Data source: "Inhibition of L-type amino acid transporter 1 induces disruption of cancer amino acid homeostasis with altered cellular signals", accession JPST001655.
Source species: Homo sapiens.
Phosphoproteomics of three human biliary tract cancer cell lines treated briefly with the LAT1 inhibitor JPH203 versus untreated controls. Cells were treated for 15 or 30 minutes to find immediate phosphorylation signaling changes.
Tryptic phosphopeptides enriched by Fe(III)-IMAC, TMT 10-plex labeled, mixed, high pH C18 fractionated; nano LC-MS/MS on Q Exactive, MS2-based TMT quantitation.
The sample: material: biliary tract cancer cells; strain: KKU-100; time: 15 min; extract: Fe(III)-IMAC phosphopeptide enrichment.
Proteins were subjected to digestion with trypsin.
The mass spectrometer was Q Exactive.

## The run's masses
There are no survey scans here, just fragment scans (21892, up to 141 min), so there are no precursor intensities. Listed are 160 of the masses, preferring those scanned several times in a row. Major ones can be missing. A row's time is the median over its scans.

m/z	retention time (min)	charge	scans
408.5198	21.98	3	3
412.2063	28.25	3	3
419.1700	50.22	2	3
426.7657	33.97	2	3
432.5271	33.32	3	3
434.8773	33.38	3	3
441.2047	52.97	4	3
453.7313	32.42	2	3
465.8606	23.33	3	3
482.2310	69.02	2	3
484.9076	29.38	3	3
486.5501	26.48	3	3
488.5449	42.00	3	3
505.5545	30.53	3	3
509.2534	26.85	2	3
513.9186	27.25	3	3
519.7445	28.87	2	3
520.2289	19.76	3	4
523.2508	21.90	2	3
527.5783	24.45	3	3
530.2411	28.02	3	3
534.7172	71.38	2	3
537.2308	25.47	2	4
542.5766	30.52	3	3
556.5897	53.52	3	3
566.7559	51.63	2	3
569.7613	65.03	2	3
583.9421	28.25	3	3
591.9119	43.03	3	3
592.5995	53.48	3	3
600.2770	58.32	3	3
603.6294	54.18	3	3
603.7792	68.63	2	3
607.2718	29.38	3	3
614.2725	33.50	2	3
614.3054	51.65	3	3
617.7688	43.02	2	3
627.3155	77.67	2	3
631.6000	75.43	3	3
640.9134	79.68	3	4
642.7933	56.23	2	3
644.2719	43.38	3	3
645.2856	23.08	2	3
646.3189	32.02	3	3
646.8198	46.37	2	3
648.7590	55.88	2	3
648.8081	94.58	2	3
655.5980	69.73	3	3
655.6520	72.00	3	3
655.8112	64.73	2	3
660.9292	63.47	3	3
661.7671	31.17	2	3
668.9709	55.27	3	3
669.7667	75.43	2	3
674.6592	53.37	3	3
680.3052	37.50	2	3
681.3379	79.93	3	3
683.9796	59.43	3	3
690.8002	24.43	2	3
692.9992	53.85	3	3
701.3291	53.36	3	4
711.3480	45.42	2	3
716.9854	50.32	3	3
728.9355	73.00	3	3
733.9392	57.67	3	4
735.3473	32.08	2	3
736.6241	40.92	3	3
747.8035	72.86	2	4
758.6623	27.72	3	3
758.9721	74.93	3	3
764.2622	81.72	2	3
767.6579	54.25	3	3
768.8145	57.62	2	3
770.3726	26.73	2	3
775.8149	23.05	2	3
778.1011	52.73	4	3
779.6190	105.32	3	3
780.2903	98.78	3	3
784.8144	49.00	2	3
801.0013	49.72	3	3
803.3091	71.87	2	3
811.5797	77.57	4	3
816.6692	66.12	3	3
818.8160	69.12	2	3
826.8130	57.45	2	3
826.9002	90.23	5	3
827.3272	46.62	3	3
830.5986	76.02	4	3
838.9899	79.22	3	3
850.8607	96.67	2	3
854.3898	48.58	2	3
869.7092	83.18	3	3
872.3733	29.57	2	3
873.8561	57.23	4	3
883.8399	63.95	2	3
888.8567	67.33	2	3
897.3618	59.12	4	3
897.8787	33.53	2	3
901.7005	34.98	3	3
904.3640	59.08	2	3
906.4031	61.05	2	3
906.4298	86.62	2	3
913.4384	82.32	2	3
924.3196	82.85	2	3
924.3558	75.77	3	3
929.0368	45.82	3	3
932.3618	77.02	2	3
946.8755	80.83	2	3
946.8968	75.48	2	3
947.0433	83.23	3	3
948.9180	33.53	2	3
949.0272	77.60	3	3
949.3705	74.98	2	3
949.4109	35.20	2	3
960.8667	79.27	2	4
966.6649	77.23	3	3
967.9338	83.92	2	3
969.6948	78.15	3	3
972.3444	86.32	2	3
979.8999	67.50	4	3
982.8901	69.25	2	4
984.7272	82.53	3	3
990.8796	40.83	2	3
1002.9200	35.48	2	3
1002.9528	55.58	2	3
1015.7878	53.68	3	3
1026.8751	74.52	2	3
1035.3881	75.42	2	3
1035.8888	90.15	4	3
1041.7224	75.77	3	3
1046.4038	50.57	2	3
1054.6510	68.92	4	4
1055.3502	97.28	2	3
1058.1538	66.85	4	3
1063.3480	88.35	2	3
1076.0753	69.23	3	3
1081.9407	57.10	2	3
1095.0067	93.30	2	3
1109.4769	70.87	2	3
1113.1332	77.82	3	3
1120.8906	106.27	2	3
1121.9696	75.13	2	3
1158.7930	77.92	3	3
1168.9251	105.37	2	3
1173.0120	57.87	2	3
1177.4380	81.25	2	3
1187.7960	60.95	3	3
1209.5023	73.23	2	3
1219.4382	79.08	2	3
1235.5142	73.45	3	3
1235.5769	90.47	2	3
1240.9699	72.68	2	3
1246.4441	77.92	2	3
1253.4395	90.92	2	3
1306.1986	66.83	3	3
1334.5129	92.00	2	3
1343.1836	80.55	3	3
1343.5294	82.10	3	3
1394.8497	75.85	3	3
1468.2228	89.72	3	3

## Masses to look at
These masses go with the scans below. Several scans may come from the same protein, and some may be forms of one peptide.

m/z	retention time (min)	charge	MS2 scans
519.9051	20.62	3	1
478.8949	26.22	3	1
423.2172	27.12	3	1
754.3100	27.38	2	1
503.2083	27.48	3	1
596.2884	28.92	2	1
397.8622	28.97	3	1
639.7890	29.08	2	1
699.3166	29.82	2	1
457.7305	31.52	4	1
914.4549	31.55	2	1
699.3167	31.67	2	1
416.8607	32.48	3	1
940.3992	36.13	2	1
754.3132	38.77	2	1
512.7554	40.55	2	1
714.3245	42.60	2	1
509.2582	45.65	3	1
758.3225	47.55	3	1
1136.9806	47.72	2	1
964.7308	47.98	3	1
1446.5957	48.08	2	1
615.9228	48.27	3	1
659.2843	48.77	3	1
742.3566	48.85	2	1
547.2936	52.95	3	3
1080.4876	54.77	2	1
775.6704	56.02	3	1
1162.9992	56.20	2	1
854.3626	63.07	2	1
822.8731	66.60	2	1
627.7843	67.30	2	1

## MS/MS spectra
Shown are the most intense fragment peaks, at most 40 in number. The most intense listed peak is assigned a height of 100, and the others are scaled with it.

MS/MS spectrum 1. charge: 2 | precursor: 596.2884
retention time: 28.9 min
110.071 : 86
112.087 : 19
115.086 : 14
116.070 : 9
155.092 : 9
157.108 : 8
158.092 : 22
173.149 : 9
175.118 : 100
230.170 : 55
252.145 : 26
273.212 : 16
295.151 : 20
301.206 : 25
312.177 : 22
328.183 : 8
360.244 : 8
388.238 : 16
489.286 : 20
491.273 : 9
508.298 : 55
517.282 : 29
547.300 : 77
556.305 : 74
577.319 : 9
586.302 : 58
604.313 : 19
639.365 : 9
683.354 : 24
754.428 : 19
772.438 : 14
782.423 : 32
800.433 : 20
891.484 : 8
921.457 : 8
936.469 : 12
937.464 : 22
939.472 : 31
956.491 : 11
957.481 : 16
Best candidate: (+229.16)-ASES(+79.97)PVHR, 99%
From: Polyisoprenoid diphosphate/phosphate phosphohydrolase PLPP6 (PLPP6, Q8IY26)
Labelled peaks:
y1	175.118
y2	312.177
y4	508.298
b1	301.206
b2	388.238
b3	517.282
y1-H2O	157.108
y1-NH3	158.092
y2-NH3	295.151
y4-NH3	491.273
y5-H3PO4	577.319
b4-H3PO4	586.302
b5-H3PO4	683.354
b6-H3PO4	782.423
a1	273.212
a2	360.244
a3	489.286
p-H3PO4^2	547.300
imm(H)	110.071
imm(R-NH3)	112.087
cleaved tag	230.170

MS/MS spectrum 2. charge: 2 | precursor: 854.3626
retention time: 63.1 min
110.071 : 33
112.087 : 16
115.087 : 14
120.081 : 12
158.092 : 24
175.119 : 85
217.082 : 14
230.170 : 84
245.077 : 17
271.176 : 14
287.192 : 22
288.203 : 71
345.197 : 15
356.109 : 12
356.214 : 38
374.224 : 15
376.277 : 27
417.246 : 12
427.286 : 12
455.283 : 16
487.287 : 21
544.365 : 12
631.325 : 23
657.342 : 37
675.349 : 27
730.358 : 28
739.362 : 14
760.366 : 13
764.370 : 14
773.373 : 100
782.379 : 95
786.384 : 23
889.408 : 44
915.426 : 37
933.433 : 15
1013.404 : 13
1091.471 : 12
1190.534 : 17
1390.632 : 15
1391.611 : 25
Best candidate: (+229.16)-GSVS(+79.97)DEEMM(+15.99)ELR, 35%; alternatively (+229.16)-GS(+79.97)VSDEEM(+15.99)MELR, 30%; alternatively (+229.16)-GSVS(+79.97)DEEM(+15.99)MELR, 30%
From: Plastin-2 (LCP1, P13796)
Labelled peaks (top candidate):
y1	175.119
y2	288.203
y3	417.246
b1	287.192
b2	374.224
b7	1013.404
y1-NH3	158.092
y2-NH3	271.176
y5-CH4SO	631.325
y6-CH4SO	760.366
y7-CH4SO	889.408
b2-H2O	356.214
b3-H2O	455.283
b5-H3PO4	657.342
b6-H3PO4	786.384
b7-H3PO4	915.426
imm(R-NH3)	112.087
cleaved tag	230.170

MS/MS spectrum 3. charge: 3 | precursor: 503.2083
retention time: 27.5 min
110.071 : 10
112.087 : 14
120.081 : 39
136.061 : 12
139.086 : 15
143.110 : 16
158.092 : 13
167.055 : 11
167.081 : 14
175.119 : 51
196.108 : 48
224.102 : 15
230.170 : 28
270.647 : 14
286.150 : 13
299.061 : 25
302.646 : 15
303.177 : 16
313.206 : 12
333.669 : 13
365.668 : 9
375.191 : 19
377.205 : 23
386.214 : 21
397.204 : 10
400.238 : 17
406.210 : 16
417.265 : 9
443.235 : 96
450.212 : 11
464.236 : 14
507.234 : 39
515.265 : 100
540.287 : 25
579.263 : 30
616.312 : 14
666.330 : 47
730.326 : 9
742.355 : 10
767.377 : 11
Best candidate: (+229.16)-M(+15.99)SDTGS(+79.97)PGM(+15.99)QR, 95%
From: Kinesin-like protein KIF1B (KIF1B, O60333)
Labelled peaks:
y1	175.119
y2	303.177
y3	450.212
y4	507.234
y5^2	302.646
b1	377.205
b2	464.236
b3	579.263
y1-NH3	158.092
y2-NH3	286.150
y3-CH4SO	386.214
y4-CH4SO	443.235
y5-CH4SO	540.287
y5-CH4SO^2	270.647
y7-H3PO4	730.326
y7-H3PO4^2	365.668
b2-CH4SO	400.238
b3-CH4SO	515.265
b4-CH4SO	616.312
imm(R-NH3)	112.087
cleaved tag	230.170

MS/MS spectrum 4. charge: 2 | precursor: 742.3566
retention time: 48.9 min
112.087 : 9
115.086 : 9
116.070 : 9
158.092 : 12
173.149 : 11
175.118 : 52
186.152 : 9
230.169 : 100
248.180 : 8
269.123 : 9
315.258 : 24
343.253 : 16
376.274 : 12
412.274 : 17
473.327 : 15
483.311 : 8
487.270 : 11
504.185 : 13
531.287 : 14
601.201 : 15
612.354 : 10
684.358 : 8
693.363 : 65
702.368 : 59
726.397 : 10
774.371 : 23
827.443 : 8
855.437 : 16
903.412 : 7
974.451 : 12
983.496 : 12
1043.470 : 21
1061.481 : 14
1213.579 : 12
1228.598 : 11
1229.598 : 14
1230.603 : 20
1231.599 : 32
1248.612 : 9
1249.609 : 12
Best candidate: (+229.16)-IS(+79.97)AEGGEQVER, 99%
From: Apolipoprotein L2 (APOL2, Q9BQE5)
Labelled peaks:
y1	175.118
y4	531.287
y7	774.371
y8	903.412
y9	974.451
b1	343.253
y1-NH3	158.092
y10-H3PO4	1043.470
b2-H3PO4	412.274
b3-H3PO4	483.311
b4-H3PO4	612.354
b6-H3PO4	726.397
b7-H3PO4	855.437
b8-H3PO4	983.496
a1	315.258
p-H3PO4^2	693.363
imm(R-NH3)	112.087
cleaved tag	230.169

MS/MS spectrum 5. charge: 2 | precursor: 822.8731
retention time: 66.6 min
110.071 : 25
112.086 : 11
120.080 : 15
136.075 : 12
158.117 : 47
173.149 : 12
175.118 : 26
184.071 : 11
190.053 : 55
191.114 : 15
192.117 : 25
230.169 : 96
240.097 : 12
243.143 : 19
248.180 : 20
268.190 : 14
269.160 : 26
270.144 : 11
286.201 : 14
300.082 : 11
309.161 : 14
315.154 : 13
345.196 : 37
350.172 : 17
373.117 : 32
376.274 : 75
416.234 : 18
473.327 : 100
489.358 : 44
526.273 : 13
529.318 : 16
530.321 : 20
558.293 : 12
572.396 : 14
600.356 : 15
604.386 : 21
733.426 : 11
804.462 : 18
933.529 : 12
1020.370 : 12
Best candidate: (+42.01)-M(+15.99)NS(+79.97)LEQAEDLK(+229.16), 99%
From: Nuclear envelope phosphatase-regulatory subunit 1 (CNEP1R1, Q8N9A8)
Labelled peaks:
y1	376.274
y2	489.358
y3	604.386
y4	733.426
y5	804.462
b1	190.053
b2-CH4SO	240.097
b3-H3PO4	373.117
cleaved tag	230.169

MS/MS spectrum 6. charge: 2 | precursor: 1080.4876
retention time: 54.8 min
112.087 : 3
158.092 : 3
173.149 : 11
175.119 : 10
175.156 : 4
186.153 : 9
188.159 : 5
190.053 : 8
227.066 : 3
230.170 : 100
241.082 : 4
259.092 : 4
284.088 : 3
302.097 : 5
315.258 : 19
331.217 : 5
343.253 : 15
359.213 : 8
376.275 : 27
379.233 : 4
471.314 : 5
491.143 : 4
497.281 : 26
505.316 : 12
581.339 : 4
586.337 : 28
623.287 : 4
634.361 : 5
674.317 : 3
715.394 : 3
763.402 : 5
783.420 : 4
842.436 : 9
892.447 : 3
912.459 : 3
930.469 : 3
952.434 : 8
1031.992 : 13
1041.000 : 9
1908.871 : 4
Best candidate: (+229.16)-IQDQS(+79.97)EEEEEEEK(+229.16), 99%
From: ATP-binding cassette sub-family F member 1 (ABCF1, Q8NE71)
Labelled peaks:
y1	376.275
y2	505.316
y3	634.361
y4	763.402
y5	892.447
b1	343.253
b2	471.314
b3	586.337
b5-H3PO4	783.420
b6-H3PO4	912.459
a1	315.258
cleaved tag	230.170

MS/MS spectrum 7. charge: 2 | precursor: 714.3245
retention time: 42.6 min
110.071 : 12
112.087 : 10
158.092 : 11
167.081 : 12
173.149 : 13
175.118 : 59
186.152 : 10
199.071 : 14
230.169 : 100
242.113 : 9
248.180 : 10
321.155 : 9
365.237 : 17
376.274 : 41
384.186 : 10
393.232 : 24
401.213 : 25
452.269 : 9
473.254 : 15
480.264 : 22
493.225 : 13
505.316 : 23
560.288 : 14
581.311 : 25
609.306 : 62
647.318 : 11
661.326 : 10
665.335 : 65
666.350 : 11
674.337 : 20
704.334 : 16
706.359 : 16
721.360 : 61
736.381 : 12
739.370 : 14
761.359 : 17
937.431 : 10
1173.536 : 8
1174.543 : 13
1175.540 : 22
Best candidate: (+229.16)-YSEPPGS(+79.97)PER, 99%
From: Cullin-9 (CUL9, Q8IWT3)
Labelled peaks:
y1	175.118
y3	401.213
b1	393.232
b2	480.264
b3	609.306
b4	706.359
y1-NH3	158.092
y3-NH3	384.186
y7-H3PO4	721.360
y9-H3PO4	937.431
a1	365.237
a2	452.269
a3	581.311
p-H3PO4^2	665.335
imm(R-NH3)	112.087
cleaved tag	230.169

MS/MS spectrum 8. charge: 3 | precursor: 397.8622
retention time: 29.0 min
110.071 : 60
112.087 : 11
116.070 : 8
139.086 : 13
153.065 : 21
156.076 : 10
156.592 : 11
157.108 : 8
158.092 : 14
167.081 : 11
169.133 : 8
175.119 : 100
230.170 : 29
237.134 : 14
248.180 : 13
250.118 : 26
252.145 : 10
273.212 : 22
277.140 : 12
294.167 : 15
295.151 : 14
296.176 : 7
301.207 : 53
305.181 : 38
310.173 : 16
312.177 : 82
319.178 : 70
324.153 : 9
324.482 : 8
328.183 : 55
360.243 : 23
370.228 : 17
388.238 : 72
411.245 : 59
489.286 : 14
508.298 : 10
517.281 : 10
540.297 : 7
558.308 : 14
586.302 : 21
Same neutral mass as scan 1, at another charge and at about the same time. The peaks in common include that scan's b1, b2, b3, y1, y2 and y4.
Best candidate: (+229.16)-ASES(+79.97)PVHR, 99%
From: Polyisoprenoid diphosphate/phosphate phosphohydrolase PLPP6 (PLPP6, Q8IY26)
Labelled peaks:
y1	175.119
y2	312.177
y2^2	156.592
y3	411.245
y4	508.298
b1	301.207
b2	388.238
b3	517.281
y1-H2O	157.108
y1-NH3	158.092
y2-H2O	294.167
y2-NH3	295.151
b2-H2O	370.228
b4-H3PO4	586.302
a1	273.212
a2	360.243
a3	489.286
int. VH	237.134
imm(H)	110.071
imm(R-NH3)	112.087
cleaved tag	230.170

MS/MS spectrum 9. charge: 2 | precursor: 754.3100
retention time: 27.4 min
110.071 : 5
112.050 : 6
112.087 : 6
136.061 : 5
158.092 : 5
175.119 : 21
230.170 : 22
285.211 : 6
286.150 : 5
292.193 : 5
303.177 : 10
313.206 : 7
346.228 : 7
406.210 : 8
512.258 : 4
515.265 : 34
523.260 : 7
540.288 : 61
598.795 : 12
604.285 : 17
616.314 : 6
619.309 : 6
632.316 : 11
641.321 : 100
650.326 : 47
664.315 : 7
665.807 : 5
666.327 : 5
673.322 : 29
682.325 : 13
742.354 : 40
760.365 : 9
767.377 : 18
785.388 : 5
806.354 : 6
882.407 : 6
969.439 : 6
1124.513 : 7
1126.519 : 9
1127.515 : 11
Best candidate: (+229.16)-M(+15.99)SDTGS(+79.97)PGM(+15.99)QR, 55%; alternatively (+229.16)-M(+15.99)S(+79.97)DTGSPGM(+15.99)QR, 20%; alternatively (+229.16)-M(+15.99)SDT(+79.97)GSPGM(+15.99)QR, 15%
From: Kinesin-like protein KIF1B (KIF1B, O60333)
Labelled peaks (top candidate):
y1	175.119
y2	303.177
y5	604.285
y1-NH3	158.092
y2-NH3	286.150
y5-CH4SO	540.288
y6-H3PO4	673.322
b3-CH4SO	515.265
b4-CH4SO	616.314
b6-H3PO4	806.354
imm(R-NH3)	112.087
cleaved tag	230.170

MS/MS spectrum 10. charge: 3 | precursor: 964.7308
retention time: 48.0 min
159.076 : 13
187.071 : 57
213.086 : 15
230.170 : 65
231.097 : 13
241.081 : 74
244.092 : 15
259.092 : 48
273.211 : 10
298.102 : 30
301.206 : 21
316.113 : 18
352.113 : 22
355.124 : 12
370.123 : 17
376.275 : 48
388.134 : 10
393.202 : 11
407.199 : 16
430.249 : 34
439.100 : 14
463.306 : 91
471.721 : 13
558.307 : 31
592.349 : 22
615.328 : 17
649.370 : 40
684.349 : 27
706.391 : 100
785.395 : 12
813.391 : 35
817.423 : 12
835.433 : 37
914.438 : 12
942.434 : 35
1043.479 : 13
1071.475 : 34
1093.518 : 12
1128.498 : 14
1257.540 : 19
Best candidate: (+229.16)-AEQGS(+79.97)EEEGEGEEEEEEGGESK(+229.16), 99%
From: ATP-binding cassette sub-family F member 1 (ABCF1, Q8NE71)
Labelled peaks:
y1	376.275
y2	463.306
y3	592.349
y4	649.370
y5	706.391
y6	835.433
y8	1093.518
b1	301.206
b2	430.249
b3	558.307
b4	615.328
y6-H2O	817.423
b5-H3PO4	684.349
b6-H3PO4	813.391
b7-H3PO4	942.434
b8-H3PO4	1071.475
b9-H3PO4	1128.498
b10-H3PO4	1257.540
a1	273.211
int. EG-CO	159.076
int. EG	187.071
int. EE-CO	231.097
int. EE-H2O	241.081
int. GEG	244.092
int. EE	259.092
int. EEG-H2O	298.102
int. EEG	316.113
int. EEE-H2O	370.123
int. EEE	388.134
cleaved tag	230.170

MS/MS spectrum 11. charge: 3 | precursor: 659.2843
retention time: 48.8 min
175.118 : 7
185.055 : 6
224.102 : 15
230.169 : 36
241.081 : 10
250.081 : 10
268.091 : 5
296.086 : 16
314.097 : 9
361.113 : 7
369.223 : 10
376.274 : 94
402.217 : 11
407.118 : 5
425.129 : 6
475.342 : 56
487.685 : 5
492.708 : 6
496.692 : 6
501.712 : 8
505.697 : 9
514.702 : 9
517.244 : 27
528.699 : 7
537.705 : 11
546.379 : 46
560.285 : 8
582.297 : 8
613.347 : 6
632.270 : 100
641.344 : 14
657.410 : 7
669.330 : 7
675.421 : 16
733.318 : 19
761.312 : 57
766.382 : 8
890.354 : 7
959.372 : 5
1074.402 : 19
Best candidate: (+229.16)-GDDDEES(+79.97)DEEAVK(+229.16), 99%
From: U4/U6 small nuclear ribonucleoprotein Prp3 (PRPF3, O43395)
Labelled peaks:
y1	376.274
y2	475.342
y3	546.379
y4	675.421
b2	402.217
b3	517.244
b4	632.270
b5	761.312
b6	890.354
y4-H2O	657.410
b7-H3PO4	959.372
b8-H3PO4	1074.402
a5	733.318
cleaved tag	230.169

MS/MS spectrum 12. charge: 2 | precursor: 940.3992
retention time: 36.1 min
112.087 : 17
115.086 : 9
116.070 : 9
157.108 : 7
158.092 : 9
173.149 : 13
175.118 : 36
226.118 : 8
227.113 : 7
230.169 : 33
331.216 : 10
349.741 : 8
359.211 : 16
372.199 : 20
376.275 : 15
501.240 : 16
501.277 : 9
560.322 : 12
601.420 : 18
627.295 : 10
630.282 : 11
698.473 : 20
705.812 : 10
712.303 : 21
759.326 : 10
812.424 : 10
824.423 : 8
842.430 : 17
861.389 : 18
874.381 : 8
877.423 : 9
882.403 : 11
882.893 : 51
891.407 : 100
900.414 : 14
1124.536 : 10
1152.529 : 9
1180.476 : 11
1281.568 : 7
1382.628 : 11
Best candidate: (+229.16)-ESRYEEEEEQS(+79.97)R, 99%
From: FACT complex subunit SPT16 (SUPT16H, Q9Y5B9)
Labelled peaks:
y1	175.118
b1	359.211
b7	1152.529
b8	1281.568
b9^2	705.812
y1-H2O	157.108
y1-NH3	158.092
y3-H3PO4	372.199
y4-H3PO4	501.240
y5-H3PO4	630.282
y6-H3PO4	759.326
y9-H3PO4	1180.476
y11-H3PO4^2	712.303
b5-NH3	877.423
a1	331.216
a7	1124.536
p-H3PO4^2	891.407
imm(R-NH3)	112.087
cleaved tag	230.169

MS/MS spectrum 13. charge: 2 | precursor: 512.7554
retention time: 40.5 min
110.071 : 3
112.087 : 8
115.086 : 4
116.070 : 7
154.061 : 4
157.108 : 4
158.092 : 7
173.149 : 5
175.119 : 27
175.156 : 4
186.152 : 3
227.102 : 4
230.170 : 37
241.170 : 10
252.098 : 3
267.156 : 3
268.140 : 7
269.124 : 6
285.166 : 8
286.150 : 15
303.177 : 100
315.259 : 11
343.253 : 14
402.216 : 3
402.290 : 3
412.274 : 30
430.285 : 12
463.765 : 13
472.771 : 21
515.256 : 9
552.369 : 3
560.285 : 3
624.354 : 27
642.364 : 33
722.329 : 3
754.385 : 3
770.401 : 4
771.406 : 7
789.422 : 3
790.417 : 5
Best candidate: (+229.16)-LS(+79.97)GEGPR, 98%
From: Circadian-associated transcriptional repressor (CIART, Q8N365)
Labelled peaks:
y1	175.119
y5	515.256
b1	343.253
y1-H2O	157.108
y1-NH3	158.092
b2-H3PO4	412.274
a1	315.259
p-H3PO4^2	463.765
imm(R-NH3)	112.087
cleaved tag	230.170

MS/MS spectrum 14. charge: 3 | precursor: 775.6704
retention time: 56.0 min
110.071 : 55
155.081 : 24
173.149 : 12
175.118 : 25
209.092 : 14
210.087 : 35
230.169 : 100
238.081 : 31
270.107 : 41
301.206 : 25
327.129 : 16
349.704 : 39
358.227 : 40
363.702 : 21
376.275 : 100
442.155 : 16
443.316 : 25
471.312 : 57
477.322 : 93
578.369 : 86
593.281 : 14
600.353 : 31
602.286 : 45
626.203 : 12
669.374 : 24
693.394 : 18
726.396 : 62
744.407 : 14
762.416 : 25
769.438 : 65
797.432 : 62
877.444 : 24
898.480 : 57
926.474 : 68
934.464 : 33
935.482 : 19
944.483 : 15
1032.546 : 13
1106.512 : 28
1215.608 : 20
Best candidate: (+229.16)-AGLES(+79.97)GAEPGDGDS(+79.97)DTTK(+229.16), 99%
From: H/ACA ribonucleoprotein complex subunit DKC1 (DKC1, O60832)
Labelled peaks:
y1	376.275
y2	477.322
y3	578.369
y4	693.394
b1	301.206
b2	358.227
b3	471.312
b4	600.353
y5-H3PO4	762.416
y6-H3PO4	877.444
y7-H3PO4	934.464
y9-H3PO4	1106.512
y10-H3PO4^2	602.286
b5-H3PO4	669.374
b6-H3PO4	726.396
b7-H3PO4	797.432
b8-H3PO4	926.474
a3	443.316
int. PG	155.081
int. PGD	270.107
int. PGDG	327.129
int. PGDGD	442.155
cleaved tag	230.169

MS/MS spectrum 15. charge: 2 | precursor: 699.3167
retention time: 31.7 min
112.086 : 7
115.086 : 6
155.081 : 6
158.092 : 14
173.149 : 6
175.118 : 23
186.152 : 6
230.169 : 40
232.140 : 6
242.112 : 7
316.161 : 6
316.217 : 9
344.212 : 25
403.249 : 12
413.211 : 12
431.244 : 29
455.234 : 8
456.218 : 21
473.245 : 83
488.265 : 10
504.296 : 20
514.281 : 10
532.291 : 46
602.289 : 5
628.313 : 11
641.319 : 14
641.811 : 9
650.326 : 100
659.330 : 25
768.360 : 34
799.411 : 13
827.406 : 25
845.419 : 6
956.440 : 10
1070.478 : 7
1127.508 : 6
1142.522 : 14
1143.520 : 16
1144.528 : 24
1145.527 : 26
Best candidate: (+229.16)-NSTPS(+79.97)EPGSGR, 98%
From: Hepatoma-derived growth factor (HDGF, P51858)
Labelled peaks:
y1	175.118
y2	232.140
y5	473.245
y6	602.289
b1	344.212
b2	431.244
b3	532.291
y1-NH3	158.092
y5-H2O	455.234
y5-NH3	456.218
y8-H3PO4	768.360
y10-H3PO4	956.440
b3-H2O	514.281
b6-H3PO4	827.406
a1	316.217
a2	403.249
a3	504.296
p-H3PO4^2	650.326
int. PG	155.081
int. PGS	242.112
imm(R-NH3)	112.086
cleaved tag	230.169

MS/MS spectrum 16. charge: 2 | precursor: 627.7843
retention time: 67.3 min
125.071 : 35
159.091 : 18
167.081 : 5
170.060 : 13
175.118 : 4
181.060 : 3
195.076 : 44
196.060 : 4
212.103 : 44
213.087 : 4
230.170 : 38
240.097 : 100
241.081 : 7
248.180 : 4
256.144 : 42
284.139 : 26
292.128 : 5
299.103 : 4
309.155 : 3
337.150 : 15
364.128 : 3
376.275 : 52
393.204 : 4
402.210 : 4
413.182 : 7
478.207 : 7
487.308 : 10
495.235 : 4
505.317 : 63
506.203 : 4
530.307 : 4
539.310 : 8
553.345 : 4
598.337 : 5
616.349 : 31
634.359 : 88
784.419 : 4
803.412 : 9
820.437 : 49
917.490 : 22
Best candidate: (+42.01)-T(+79.97)NPWEEK(+229.16), 99%
From: Ankyrin repeat domain-containing protein 50 (ANKRD50, Q9ULJ7)
Labelled peaks:
y1	376.275
y2	505.317
y3	634.359
y4	820.437
y5	917.490
y2-H2O	487.308
y3-H2O	616.349
y4-NH3	803.412
y4-NH3^2	402.210
b2-H3PO4	240.097
b3-H3PO4	337.150
int. NP	212.103
int. PW-CO	256.144
int. PW	284.139
int. PWE	413.182
imm(W)	159.091
cleaved tag	230.170

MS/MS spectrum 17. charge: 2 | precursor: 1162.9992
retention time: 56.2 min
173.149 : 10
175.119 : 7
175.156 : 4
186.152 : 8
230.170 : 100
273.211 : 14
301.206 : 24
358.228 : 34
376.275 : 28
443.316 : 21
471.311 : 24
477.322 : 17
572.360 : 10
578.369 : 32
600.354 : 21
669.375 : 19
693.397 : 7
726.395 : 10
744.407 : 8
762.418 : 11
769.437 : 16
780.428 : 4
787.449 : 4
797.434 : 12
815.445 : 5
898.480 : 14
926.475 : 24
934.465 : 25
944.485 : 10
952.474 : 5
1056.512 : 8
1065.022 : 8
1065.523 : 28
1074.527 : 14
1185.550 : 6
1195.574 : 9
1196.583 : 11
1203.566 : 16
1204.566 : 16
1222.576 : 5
The same neutral mass as scan 14, in a different charge state and at about the same time. Recurring here: scan 14's b1, b2, b3, b4, y1, y2, y3 and y4.
Best candidate: (+229.16)-AGLES(+79.97)GAEPGDGDS(+79.97)DTTK(+229.16), 99%
From: H/ACA ribonucleoprotein complex subunit DKC1 (DKC1, O60832)
Labelled peaks:
y1	376.275
y2	477.322
y3	578.369
y4	693.397
b1	301.206
b2	358.228
b3	471.311
b4	600.354
y5-H3PO4	762.418
y7-H3PO4	934.465
y10-H3PO4	1203.566
b5-H3PO4	669.375
b6-H3PO4	726.395
b7-H3PO4	797.434
b8-H3PO4	926.475
b11-H3PO4	1195.574
a1	273.211
a3	443.316
a4	572.360
cleaved tag	230.170
b11-H3PO4 isotope	1196.583
y10-H3PO4 isotope	1204.566

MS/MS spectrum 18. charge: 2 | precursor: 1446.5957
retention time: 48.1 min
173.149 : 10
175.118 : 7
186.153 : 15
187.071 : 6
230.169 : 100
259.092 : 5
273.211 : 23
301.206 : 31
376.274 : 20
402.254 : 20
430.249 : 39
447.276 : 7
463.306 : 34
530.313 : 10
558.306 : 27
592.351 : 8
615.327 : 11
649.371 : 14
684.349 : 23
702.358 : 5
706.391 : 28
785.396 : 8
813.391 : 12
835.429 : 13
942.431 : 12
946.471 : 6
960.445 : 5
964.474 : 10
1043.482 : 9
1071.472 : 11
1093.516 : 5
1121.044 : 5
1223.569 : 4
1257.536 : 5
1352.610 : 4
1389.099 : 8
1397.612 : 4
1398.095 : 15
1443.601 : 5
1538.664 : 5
Same neutral mass as scan 10, at another charge and at about the same time. The peaks in common include scan 10's b4, y1, y2, y3, y4, y5, y6 and y8.
Best candidate: (+229.16)-AEQGS(+79.97)EEEGEGEEEEEEGGESK(+229.16), 99%
From: ATP-binding cassette sub-family F member 1 (ABCF1, Q8NE71)
Labelled peaks:
y1	376.274
y2	463.306
y3	592.351
y4	649.371
y5	706.391
y6	835.429
y7	964.474
y8	1093.516
b1	301.206
b2	430.249
b3	558.306
b4	615.327
y7-H2O	946.471
b5-H3PO4	684.349
b6-H3PO4	813.391
b7-H3PO4	942.431
b8-H3PO4	1071.472
b10-H3PO4	1257.536
b12-H3PO4	1443.601
a1	273.211
a2	402.254
a3	530.313
p-H3PO4^2	1397.612
int. EG	187.071
int. EE	259.092
cleaved tag	230.169

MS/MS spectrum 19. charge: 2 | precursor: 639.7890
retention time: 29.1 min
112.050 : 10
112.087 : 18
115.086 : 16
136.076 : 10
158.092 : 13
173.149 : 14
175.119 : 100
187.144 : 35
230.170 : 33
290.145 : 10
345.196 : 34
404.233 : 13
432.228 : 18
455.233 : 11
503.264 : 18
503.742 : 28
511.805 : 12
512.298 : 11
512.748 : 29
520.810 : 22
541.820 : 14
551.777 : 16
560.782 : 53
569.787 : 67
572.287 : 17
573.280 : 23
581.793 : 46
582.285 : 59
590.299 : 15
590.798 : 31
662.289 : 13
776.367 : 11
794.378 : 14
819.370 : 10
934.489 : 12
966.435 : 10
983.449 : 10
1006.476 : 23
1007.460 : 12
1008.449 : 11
Best candidate: (+229.16)-DSAS(+79.97)YRDR, 98%
From: Probable ATP-dependent RNA helicase DDX17 (DDX17, Q92841)
Labelled peaks:
y1	175.119
y2	290.145
b1	345.196
b2	432.228
b3	503.264
y1-NH3	158.092
b4-H3PO4	572.287
b7-H3PO4	1006.476
b7-H3PO4^2	503.742
a2	404.233
p-H3PO4^2	590.798
imm(R-NH3)	112.087
imm(Y)	136.076
cleaved tag	230.170

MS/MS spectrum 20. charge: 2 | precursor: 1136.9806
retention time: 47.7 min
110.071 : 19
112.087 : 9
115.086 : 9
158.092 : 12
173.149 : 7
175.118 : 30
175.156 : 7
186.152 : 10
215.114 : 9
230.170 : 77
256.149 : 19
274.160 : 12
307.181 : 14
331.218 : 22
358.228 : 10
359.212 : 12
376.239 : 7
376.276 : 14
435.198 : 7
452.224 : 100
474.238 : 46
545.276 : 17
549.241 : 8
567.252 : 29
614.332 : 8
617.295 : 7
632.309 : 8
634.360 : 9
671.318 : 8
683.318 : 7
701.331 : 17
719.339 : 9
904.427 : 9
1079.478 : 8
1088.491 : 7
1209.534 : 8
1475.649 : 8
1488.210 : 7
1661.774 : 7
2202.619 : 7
Best candidate: (+229.16)-EDASSPAGT(+79.97)EDSHLN(+0.98)GYGR, 90%
From: Zinc finger protein basonuclin-2 (BNC2, Q6ZN30)
Labelled peaks:
y1	175.118
y4	452.224
y5	567.252
y8	904.427
b1	359.212
b2	474.238
b3	545.276
b4	632.309
b5	719.339
y1-NH3	158.092
y2-NH3	215.114
y4-NH3	435.198
b5-H2O	701.331
a1	331.218
imm(H)	110.071
imm(R-NH3)	112.087
cleaved tag	230.170

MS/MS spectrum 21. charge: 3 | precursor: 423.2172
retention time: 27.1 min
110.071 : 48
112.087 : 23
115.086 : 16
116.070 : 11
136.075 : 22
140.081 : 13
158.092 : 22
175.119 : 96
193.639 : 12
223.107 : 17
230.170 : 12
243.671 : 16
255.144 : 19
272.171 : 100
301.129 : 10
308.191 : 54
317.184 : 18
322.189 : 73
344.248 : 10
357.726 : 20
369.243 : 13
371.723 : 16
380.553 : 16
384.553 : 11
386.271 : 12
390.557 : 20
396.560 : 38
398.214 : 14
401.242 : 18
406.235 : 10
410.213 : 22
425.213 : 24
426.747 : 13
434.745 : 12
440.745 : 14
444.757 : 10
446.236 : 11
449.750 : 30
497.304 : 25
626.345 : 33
Best candidate: (+229.16)-RQEVSS(+79.97)PR, 75%; alternatively (+229.16)-RQEVS(+79.97)SPR, 25%
From: TRAF family member-associated NF-kappa-B activator (TANK, Q92844)
Labelled peaks (top candidate):
y1	175.119
y2	272.171
b1	386.271
b1^2	193.639
b3^2	322.189
b4^2	371.723
y1-NH3	158.092
y2-NH3	255.144
b2-NH3	497.304
b3-NH3	626.345
b5-H2O^2	406.235
b6-H3PO4^2	449.750
p-H3PO4^3	390.557
imm(R-NH3)	112.087
cleaved tag	230.170

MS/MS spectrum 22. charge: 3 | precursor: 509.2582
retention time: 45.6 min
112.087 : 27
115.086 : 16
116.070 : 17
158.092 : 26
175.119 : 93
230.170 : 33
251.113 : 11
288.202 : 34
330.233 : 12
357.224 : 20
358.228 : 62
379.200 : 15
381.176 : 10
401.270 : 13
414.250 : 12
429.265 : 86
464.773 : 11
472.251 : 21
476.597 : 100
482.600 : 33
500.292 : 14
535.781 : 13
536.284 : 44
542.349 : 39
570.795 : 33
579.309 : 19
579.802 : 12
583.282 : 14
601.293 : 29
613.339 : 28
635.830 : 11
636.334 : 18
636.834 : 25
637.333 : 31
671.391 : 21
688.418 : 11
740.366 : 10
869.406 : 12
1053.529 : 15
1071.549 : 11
Best candidate: (+229.16)-QALEREDS(+79.97)IR, 99%
From: Ankyrin repeat domain-containing protein 50 (ANKRD50, Q9ULJ7)
Labelled peaks:
y1	175.119
y2	288.202
b1	358.228
b2	429.265
b3	542.349
b4	671.391
b5^2	414.250
b7^2	536.284
y1-NH3	158.092
y3-H3PO4	357.224
y4-H3PO4	472.251
y5-H3PO4	601.293
y6-H3PO4^2	379.200
y9-H3PO4^2	535.781
b8-H3PO4^2	570.795
a1	330.233
a2	401.270
p-H3PO4^3	476.597
imm(R-NH3)	112.087
cleaved tag	230.170

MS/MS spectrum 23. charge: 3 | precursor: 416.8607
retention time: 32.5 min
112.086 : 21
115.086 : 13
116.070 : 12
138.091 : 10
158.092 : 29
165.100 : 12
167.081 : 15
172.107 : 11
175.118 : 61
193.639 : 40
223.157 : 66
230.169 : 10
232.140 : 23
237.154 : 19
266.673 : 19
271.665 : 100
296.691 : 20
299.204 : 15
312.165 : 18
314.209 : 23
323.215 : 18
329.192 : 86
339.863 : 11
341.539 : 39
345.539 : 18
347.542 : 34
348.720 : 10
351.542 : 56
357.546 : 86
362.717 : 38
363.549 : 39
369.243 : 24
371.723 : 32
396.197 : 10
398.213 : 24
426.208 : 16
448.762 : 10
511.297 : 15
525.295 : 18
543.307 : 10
Best candidate: (+229.16)-RSS(+79.97)LS(+79.97)PGR, 90%; alternatively (+229.16)-RS(+79.97)SLS(+79.97)PGR, 5%
From: Probable ATP-dependent RNA helicase DDX23 (DDX23, Q9BUQ8)
Labelled peaks (top candidate):
y1	175.118
y2	232.140
y3	329.192
y3^2	165.100
b1^2	193.639
b2^2	237.154
y1-NH3	158.092
y3-NH3	312.165
y4-H3PO4	398.213
y5-H3PO4	511.297
b3-H3PO4^2	271.665
imm(R-NH3)	112.086
cleaved tag	230.169

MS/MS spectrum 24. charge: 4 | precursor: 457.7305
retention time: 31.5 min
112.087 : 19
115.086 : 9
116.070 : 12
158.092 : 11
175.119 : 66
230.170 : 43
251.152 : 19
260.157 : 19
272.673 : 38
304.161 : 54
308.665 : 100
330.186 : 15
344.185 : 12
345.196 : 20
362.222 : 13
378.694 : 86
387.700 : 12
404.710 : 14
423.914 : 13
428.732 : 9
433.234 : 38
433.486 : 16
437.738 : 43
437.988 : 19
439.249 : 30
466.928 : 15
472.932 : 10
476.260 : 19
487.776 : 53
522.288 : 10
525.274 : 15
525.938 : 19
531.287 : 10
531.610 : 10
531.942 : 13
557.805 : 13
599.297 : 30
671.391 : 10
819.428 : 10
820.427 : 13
Best candidate: (+229.16)-DRDAS(+79.97)PSK(+229.16)EER, 99%
From: Probable ATP-dependent RNA helicase DDX23 (DDX23, Q9BUQ8)
Labelled peaks:
y1	175.119
y2	304.161
y5^2	439.249
y6^2	487.776
b1	345.196
b2^2	251.152
b3^2	308.665
b4^2	344.185
y1-NH3	158.092
y7-H3PO4^2	522.288
y8-H3PO4^2	557.805
b3-NH3	599.297
b5-H3PO4^2	378.694
p-H3PO4^4	433.234
int. PSK(+229.16)E	671.391
imm(R-NH3)	112.087
cleaved tag	230.170
p-H3PO4^4 isotope	433.486

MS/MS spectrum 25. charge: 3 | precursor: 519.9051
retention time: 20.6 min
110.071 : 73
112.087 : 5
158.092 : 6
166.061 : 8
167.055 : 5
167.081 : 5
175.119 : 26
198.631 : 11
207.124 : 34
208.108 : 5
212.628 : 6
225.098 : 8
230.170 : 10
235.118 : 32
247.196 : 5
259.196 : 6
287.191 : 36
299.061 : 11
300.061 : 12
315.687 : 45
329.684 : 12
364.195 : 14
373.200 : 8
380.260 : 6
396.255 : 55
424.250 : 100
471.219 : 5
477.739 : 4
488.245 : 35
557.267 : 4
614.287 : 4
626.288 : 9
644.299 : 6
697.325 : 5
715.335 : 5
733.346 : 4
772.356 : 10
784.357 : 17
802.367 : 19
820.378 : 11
Best candidate: (+229.16)-GHPHSASS(+79.97)PSER, 85%; alternatively (+229.16)-GHPHS(+79.97)ASSPSER, 5%; alternatively (+229.16)-GHPHSAS(+79.97)SPSER, 5%
From: Condensin complex subunit 2 (NCAPH, Q15003)
Labelled peaks (top candidate):
y1	175.119
y4	488.245
b1	287.191
b2	424.250
b2^2	212.628
b4^2	329.684
b5^2	373.200
y1-NH3	158.092
y4-NH3	471.219
y5-H3PO4	557.267
y6-H3PO4	644.299
y7-H3PO4	715.335
y8-H3PO4	802.367
b5-H2O^2	364.195
a1	259.196
a2	396.255
int. HP-CO	207.124
int. HS	225.098
int. HP	235.118
imm(H)	110.071
imm(R-NH3)	112.087
cleaved tag	230.170

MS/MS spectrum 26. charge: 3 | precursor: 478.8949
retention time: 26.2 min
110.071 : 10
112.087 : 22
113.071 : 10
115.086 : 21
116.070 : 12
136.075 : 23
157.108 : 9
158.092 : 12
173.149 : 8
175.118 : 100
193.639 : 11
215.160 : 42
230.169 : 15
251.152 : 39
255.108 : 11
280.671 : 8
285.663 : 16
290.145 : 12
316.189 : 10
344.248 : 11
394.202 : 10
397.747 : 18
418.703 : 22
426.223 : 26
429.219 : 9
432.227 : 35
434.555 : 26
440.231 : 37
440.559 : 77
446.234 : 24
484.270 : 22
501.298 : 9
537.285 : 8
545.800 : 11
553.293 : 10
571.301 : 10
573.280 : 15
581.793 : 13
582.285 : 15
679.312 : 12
Relative to scan 19, this peptide measures about 156.10 Da heavier. The peaks in common include that scan's y1 and y2. Shifted by that mass: that scan's b1 to 501.298 (b2 here).
Best candidate: (+229.16)-RDS(+79.97)ASYRDR, 98%
From: Probable ATP-dependent RNA helicase DDX17 (DDX17, Q92841)
Labelled peaks:
y1	175.118
y2	290.145
b1^2	193.639
b2	501.298
b2^2	251.152
y1-H2O	157.108
y1-NH3	158.092
y3-NH3	429.219
y5-NH3	679.312
y7-H3PO4^2	418.703
b2-NH3	484.270
b3-H3PO4^2	285.663
b8-H3PO4^2	581.793
p-H3PO4^3	446.234
imm(R-NH3)	112.087
imm(Y)	136.075
cleaved tag	230.169

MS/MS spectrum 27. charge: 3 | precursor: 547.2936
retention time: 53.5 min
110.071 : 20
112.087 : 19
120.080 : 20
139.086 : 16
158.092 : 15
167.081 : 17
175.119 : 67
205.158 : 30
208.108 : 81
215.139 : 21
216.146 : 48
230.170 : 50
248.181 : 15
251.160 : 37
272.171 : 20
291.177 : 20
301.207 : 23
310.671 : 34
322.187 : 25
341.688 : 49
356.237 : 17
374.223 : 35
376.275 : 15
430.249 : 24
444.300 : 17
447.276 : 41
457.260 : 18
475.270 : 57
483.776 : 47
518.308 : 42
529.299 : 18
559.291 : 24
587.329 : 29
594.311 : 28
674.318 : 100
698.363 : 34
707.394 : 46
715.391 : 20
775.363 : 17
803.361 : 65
Best candidate: (+229.16)-SGGARGSFAPGHGPR, 50%; alternatively anything else, 50%
From: Transmembrane protein 160 (TMEM160, Q9NX00), if the peptide is right
Labelled peaks:
y1	175.119
y2	272.171
y6^2	310.671
b2	374.223
b6	715.391
b10^2	559.291
y1-NH3	158.092
imm(H)	110.071
imm(R-NH3)	112.087
imm(F)	120.080
cleaved tag	230.170

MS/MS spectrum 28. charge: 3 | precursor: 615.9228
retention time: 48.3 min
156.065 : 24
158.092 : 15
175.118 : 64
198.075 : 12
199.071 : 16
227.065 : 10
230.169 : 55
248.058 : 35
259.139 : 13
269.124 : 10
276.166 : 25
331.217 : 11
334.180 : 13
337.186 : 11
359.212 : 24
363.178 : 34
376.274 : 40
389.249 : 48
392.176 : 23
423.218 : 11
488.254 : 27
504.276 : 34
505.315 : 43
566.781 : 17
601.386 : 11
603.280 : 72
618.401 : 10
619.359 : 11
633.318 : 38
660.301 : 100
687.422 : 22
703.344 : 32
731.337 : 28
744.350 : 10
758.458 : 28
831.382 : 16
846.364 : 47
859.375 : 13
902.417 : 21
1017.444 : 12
Best candidate: (+229.16)-EEDGADAS(+79.97)EEDLTR, 99%
From: Glutamate-rich protein 1 (ERICH1, Q86X53)
Labelled peaks:
y1	175.118
y2	276.166
y3	389.249
y4	504.276
y5	633.318
b1	359.212
b2	488.254
b3	603.280
b4	660.301
b5	731.337
b6	846.364
y1-NH3	158.092
y2-NH3	259.139
y6-H2O	744.350
y7-H3PO4	831.382
y8-H3PO4	902.417
y9-H3PO4	1017.444
a1	331.217
a5	703.344
cleaved tag	230.169

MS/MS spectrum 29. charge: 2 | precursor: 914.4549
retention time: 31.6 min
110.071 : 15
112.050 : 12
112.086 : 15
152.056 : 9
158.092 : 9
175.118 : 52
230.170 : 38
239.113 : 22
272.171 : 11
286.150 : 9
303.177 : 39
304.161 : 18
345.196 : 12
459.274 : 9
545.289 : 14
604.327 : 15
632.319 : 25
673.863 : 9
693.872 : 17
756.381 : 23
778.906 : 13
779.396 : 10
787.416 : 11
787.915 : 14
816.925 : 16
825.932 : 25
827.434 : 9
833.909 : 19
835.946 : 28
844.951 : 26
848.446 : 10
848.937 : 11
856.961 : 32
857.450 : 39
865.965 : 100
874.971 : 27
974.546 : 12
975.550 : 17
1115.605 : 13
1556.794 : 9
Same neutral mass as scan 24, at another charge and at about the same time. Shared peaks include scan 24's b1, y1 and y2.
Best candidate: (+229.16)-DRDAS(+79.97)PSK(+229.16)EER, 90%
From: Probable ATP-dependent RNA helicase DDX23 (DDX23, Q9BUQ8)
Labelled peaks:
y1	175.118
y2	304.161
y6	974.546
b1	345.196
y1-NH3	158.092
y2-H2O	286.150
b5-H3PO4	756.381
imm(R-NH3)	112.086
cleaved tag	230.170

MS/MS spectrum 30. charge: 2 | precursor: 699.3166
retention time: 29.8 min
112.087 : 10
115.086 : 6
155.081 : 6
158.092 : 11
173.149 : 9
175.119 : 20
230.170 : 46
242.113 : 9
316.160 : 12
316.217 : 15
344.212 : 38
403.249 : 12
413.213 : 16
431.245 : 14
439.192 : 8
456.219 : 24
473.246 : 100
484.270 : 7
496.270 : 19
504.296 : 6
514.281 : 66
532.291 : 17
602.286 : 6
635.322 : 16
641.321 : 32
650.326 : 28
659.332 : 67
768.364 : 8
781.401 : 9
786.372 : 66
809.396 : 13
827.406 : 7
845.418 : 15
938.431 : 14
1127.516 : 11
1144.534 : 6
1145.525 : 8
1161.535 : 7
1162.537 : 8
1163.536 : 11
The same precursor as scan 15, but 2 min earlier. A modification may sit on another residue here, which would move the fragments between the two sites. Recurring here: scan 15's b1, b2, y1, y5 and y6.
Best candidate: (+229.16)-NST(+79.97)PSEPGSGR, 90%; alternatively (+229.16)-NSTPS(+79.97)EPGSGR, 5%
From: Hepatoma-derived growth factor (HDGF, P51858)
Labelled peaks (top candidate):
y1	175.119
y5	473.246
y6	602.286
y8	786.372
b1	344.212
b2	431.245
y1-NH3	158.092
y5-NH3	456.219
y8-H2O	768.364
b3-H3PO4	514.281
b6-H3PO4	827.406
a1	316.217
a2	403.249
p-H3PO4^2	650.326
int. PG	155.081
int. PGS	242.113
imm(R-NH3)	112.087
cleaved tag	230.170

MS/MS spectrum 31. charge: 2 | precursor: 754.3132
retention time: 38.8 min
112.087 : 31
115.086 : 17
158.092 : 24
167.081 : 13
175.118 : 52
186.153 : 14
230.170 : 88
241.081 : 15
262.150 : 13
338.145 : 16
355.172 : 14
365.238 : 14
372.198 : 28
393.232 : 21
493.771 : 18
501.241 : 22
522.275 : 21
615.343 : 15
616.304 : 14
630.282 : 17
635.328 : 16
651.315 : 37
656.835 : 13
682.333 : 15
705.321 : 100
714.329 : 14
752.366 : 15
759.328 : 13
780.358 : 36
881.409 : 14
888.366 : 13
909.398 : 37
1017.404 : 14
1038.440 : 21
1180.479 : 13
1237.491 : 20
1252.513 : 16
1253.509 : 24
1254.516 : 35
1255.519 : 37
Against scan 12, this peptide measures about 372.17 Da lighter. The peaks in common include that scan's y1. Shifted by that mass: that scan's b7 to 780.358 (b4 here), b8 to 909.398 (b5 here).
Best candidate: (+229.16)-YEEEEEQS(+79.97)R, 99%
From: FACT complex subunit SPT16 (SUPT16H, Q9Y5B9)
Labelled peaks:
y1	175.118
b1	393.232
b2	522.275
b3	651.315
b4	780.358
b5	909.398
b6	1038.440
y1-NH3	158.092
y3-H3PO4	372.198
y4-H3PO4	501.241
y5-H3PO4	630.282
y6-H3PO4	759.328
y7-H3PO4	888.366
y8-H3PO4	1017.404
a1	365.238
a4	752.366
a5	881.409
p-H3PO4^2	705.321
imm(R-NH3)	112.087
cleaved tag	230.170

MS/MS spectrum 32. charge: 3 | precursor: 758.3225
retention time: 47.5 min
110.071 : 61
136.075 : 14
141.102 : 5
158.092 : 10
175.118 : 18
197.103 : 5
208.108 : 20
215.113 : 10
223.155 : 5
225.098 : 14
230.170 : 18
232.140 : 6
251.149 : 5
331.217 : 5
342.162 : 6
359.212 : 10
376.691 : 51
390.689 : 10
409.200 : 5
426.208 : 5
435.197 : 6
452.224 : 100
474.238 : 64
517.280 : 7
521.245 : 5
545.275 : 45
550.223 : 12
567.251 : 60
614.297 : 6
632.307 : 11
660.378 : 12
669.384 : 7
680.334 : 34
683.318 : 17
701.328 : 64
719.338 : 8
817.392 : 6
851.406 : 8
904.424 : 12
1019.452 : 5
The same neutral mass as scan 20, in a different charge state and at about the same time. The peaks in common include that scan's b2, b3, b4, b5, y1, y4, y5 and y8.
Best candidate: (+229.16)-EDASSPAGT(+79.97)EDSHLN(+0.98)GYGR, 90%
From: Zinc finger protein basonuclin-2 (BNC2, Q6ZN30)
Labelled peaks:
y1	175.118
y2	232.140
y4	452.224
y5	567.251
y6	680.334
y7	817.392
y7^2	409.200
y8	904.424
y9	1019.452
b1	359.212
b2	474.238
b3	545.275
b4	632.307
b5	719.338
y1-NH3	158.092
y2-NH3	215.113
y4-NH3	435.197
y5-NH3	550.223
b4-H2O	614.297
b5-H2O	701.328
a1	331.217
a3	517.280
int. SH-CO	197.103
int. HL-CO	223.155
int. SH	225.098
int. HL	251.149
imm(H)	110.071
imm(Y)	136.075
cleaved tag	230.170

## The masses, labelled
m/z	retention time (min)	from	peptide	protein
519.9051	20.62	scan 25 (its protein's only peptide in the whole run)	(+229.16)-GHPHSASS(+79.97)PSER (site uncertain)	NCAPH (rests on one peptide)
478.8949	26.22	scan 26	(+229.16)-RDS(+79.97)ASYRDR	DDX17
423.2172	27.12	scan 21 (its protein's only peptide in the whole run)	(+229.16)-RQEVSS(+79.97)PR (site uncertain)	TANK (rests on one peptide)
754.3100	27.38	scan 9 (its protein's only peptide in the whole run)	(+229.16)-M(+15.99)SDTGS(+79.97)PGM(+15.99)QR (site uncertain)	KIF1B (rests on one peptide)
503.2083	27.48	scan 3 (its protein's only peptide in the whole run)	(+229.16)-M(+15.99)SDTGS(+79.97)PGM(+15.99)QR	KIF1B (rests on one peptide)
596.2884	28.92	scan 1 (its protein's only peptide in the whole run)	(+229.16)-ASES(+79.97)PVHR	PLPP6 (rests on one peptide)
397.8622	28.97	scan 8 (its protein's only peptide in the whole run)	(+229.16)-ASES(+79.97)PVHR	PLPP6 (rests on one peptide)
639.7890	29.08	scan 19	(+229.16)-DSAS(+79.97)YRDR	DDX17
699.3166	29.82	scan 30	(+229.16)-NST(+79.97)PSEPGSGR (site uncertain)	HDGF
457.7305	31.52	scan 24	(+229.16)-DRDAS(+79.97)PSK(+229.16)EER	DDX23
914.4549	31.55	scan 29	(+229.16)-DRDAS(+79.97)PSK(+229.16)EER	DDX23
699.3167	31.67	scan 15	(+229.16)-NSTPS(+79.97)EPGSGR	HDGF
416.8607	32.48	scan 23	(+229.16)-RSS(+79.97)LS(+79.97)PGR (site uncertain)	DDX23
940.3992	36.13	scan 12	(+229.16)-ESRYEEEEEQS(+79.97)R	SUPT16H
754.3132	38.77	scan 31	(+229.16)-YEEEEEQS(+79.97)R	SUPT16H
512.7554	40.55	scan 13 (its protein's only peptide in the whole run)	(+229.16)-LS(+79.97)GEGPR	CIART (rests on one peptide)
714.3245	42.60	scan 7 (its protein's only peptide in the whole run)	(+229.16)-YSEPPGS(+79.97)PER	CUL9 (rests on one peptide)
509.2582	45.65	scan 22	(+229.16)-QALEREDS(+79.97)IR	ANKRD50
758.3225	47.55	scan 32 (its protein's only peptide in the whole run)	(+229.16)-EDASSPAGT(+79.97)EDSHLN(+0.98)GYGR	BNC2 (rests on one peptide)
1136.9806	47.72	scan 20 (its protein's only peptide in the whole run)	(+229.16)-EDASSPAGT(+79.97)EDSHLN(+0.98)GYGR	BNC2 (rests on one peptide)
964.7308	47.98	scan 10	(+229.16)-AEQGS(+79.97)EEEGEGEEEEEEGGESK(+229.16)	ABCF1
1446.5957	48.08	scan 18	(+229.16)-AEQGS(+79.97)EEEGEGEEEEEEGGESK(+229.16)	ABCF1
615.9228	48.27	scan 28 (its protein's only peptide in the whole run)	(+229.16)-EEDGADAS(+79.97)EEDLTR	ERICH1 (rests on one peptide)
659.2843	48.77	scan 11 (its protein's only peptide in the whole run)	(+229.16)-GDDDEES(+79.97)DEEAVK(+229.16)	PRPF3 (rests on one peptide)
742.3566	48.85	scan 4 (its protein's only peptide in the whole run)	(+229.16)-IS(+79.97)AEGGEQVER	APOL2 (rests on one peptide)
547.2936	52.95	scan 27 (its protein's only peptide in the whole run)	(+229.16)-SGGARGSFAPGHGPR (only a guess)	TMEM160, if the peptide is right (rests on one peptide)
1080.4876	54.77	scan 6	(+229.16)-IQDQS(+79.97)EEEEEEEK(+229.16)	ABCF1
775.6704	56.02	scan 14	(+229.16)-AGLES(+79.97)GAEPGDGDS(+79.97)DTTK(+229.16)	DKC1
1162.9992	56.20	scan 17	(+229.16)-AGLES(+79.97)GAEPGDGDS(+79.97)DTTK(+229.16)	DKC1
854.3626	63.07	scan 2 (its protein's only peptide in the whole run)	(+229.16)-GSVS(+79.97)DEEMM(+15.99)ELR (site uncertain)	LCP1 (rests on one peptide)
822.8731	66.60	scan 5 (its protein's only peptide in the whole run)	(+42.01)-M(+15.99)NS(+79.97)LEQAEDLK(+229.16)	CNEP1R1 (rests on one peptide)
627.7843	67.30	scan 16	(+42.01)-T(+79.97)NPWEEK(+229.16)	ANKRD50

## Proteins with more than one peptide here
- Scans 6, 10 and 18: 2 peptides of ATP-binding cassette sub-family F member 1 (ABCF1, Q8NE71). These scans cover residues 136-148 and 224-245 of its 845 residues.
- Scans 12 and 31: 2 peptides of FACT complex subunit SPT16 (SUPT16H, Q9Y5B9). These scans cover residues 1003-1014 of its 1047 residues.
- Scans 16 and 22: 2 peptides of Ankyrin repeat domain-containing protein 50 (ANKRD50, Q9ULJ7). These scans cover residues 2-8 and 520-529 of its 1429 residues.
- Scans 19 and 26: 2 peptides of Probable ATP-dependent RNA helicase DDX17 (DDX17, Q92841). These scans cover residues 597-605 of its 729 residues.
- Scans 23, 24 and 29: 2 peptides of Probable ATP-dependent RNA helicase DDX23 (DDX23, Q9BUQ8). These scans cover residues 10-20 and 105-112 of its 820 residues.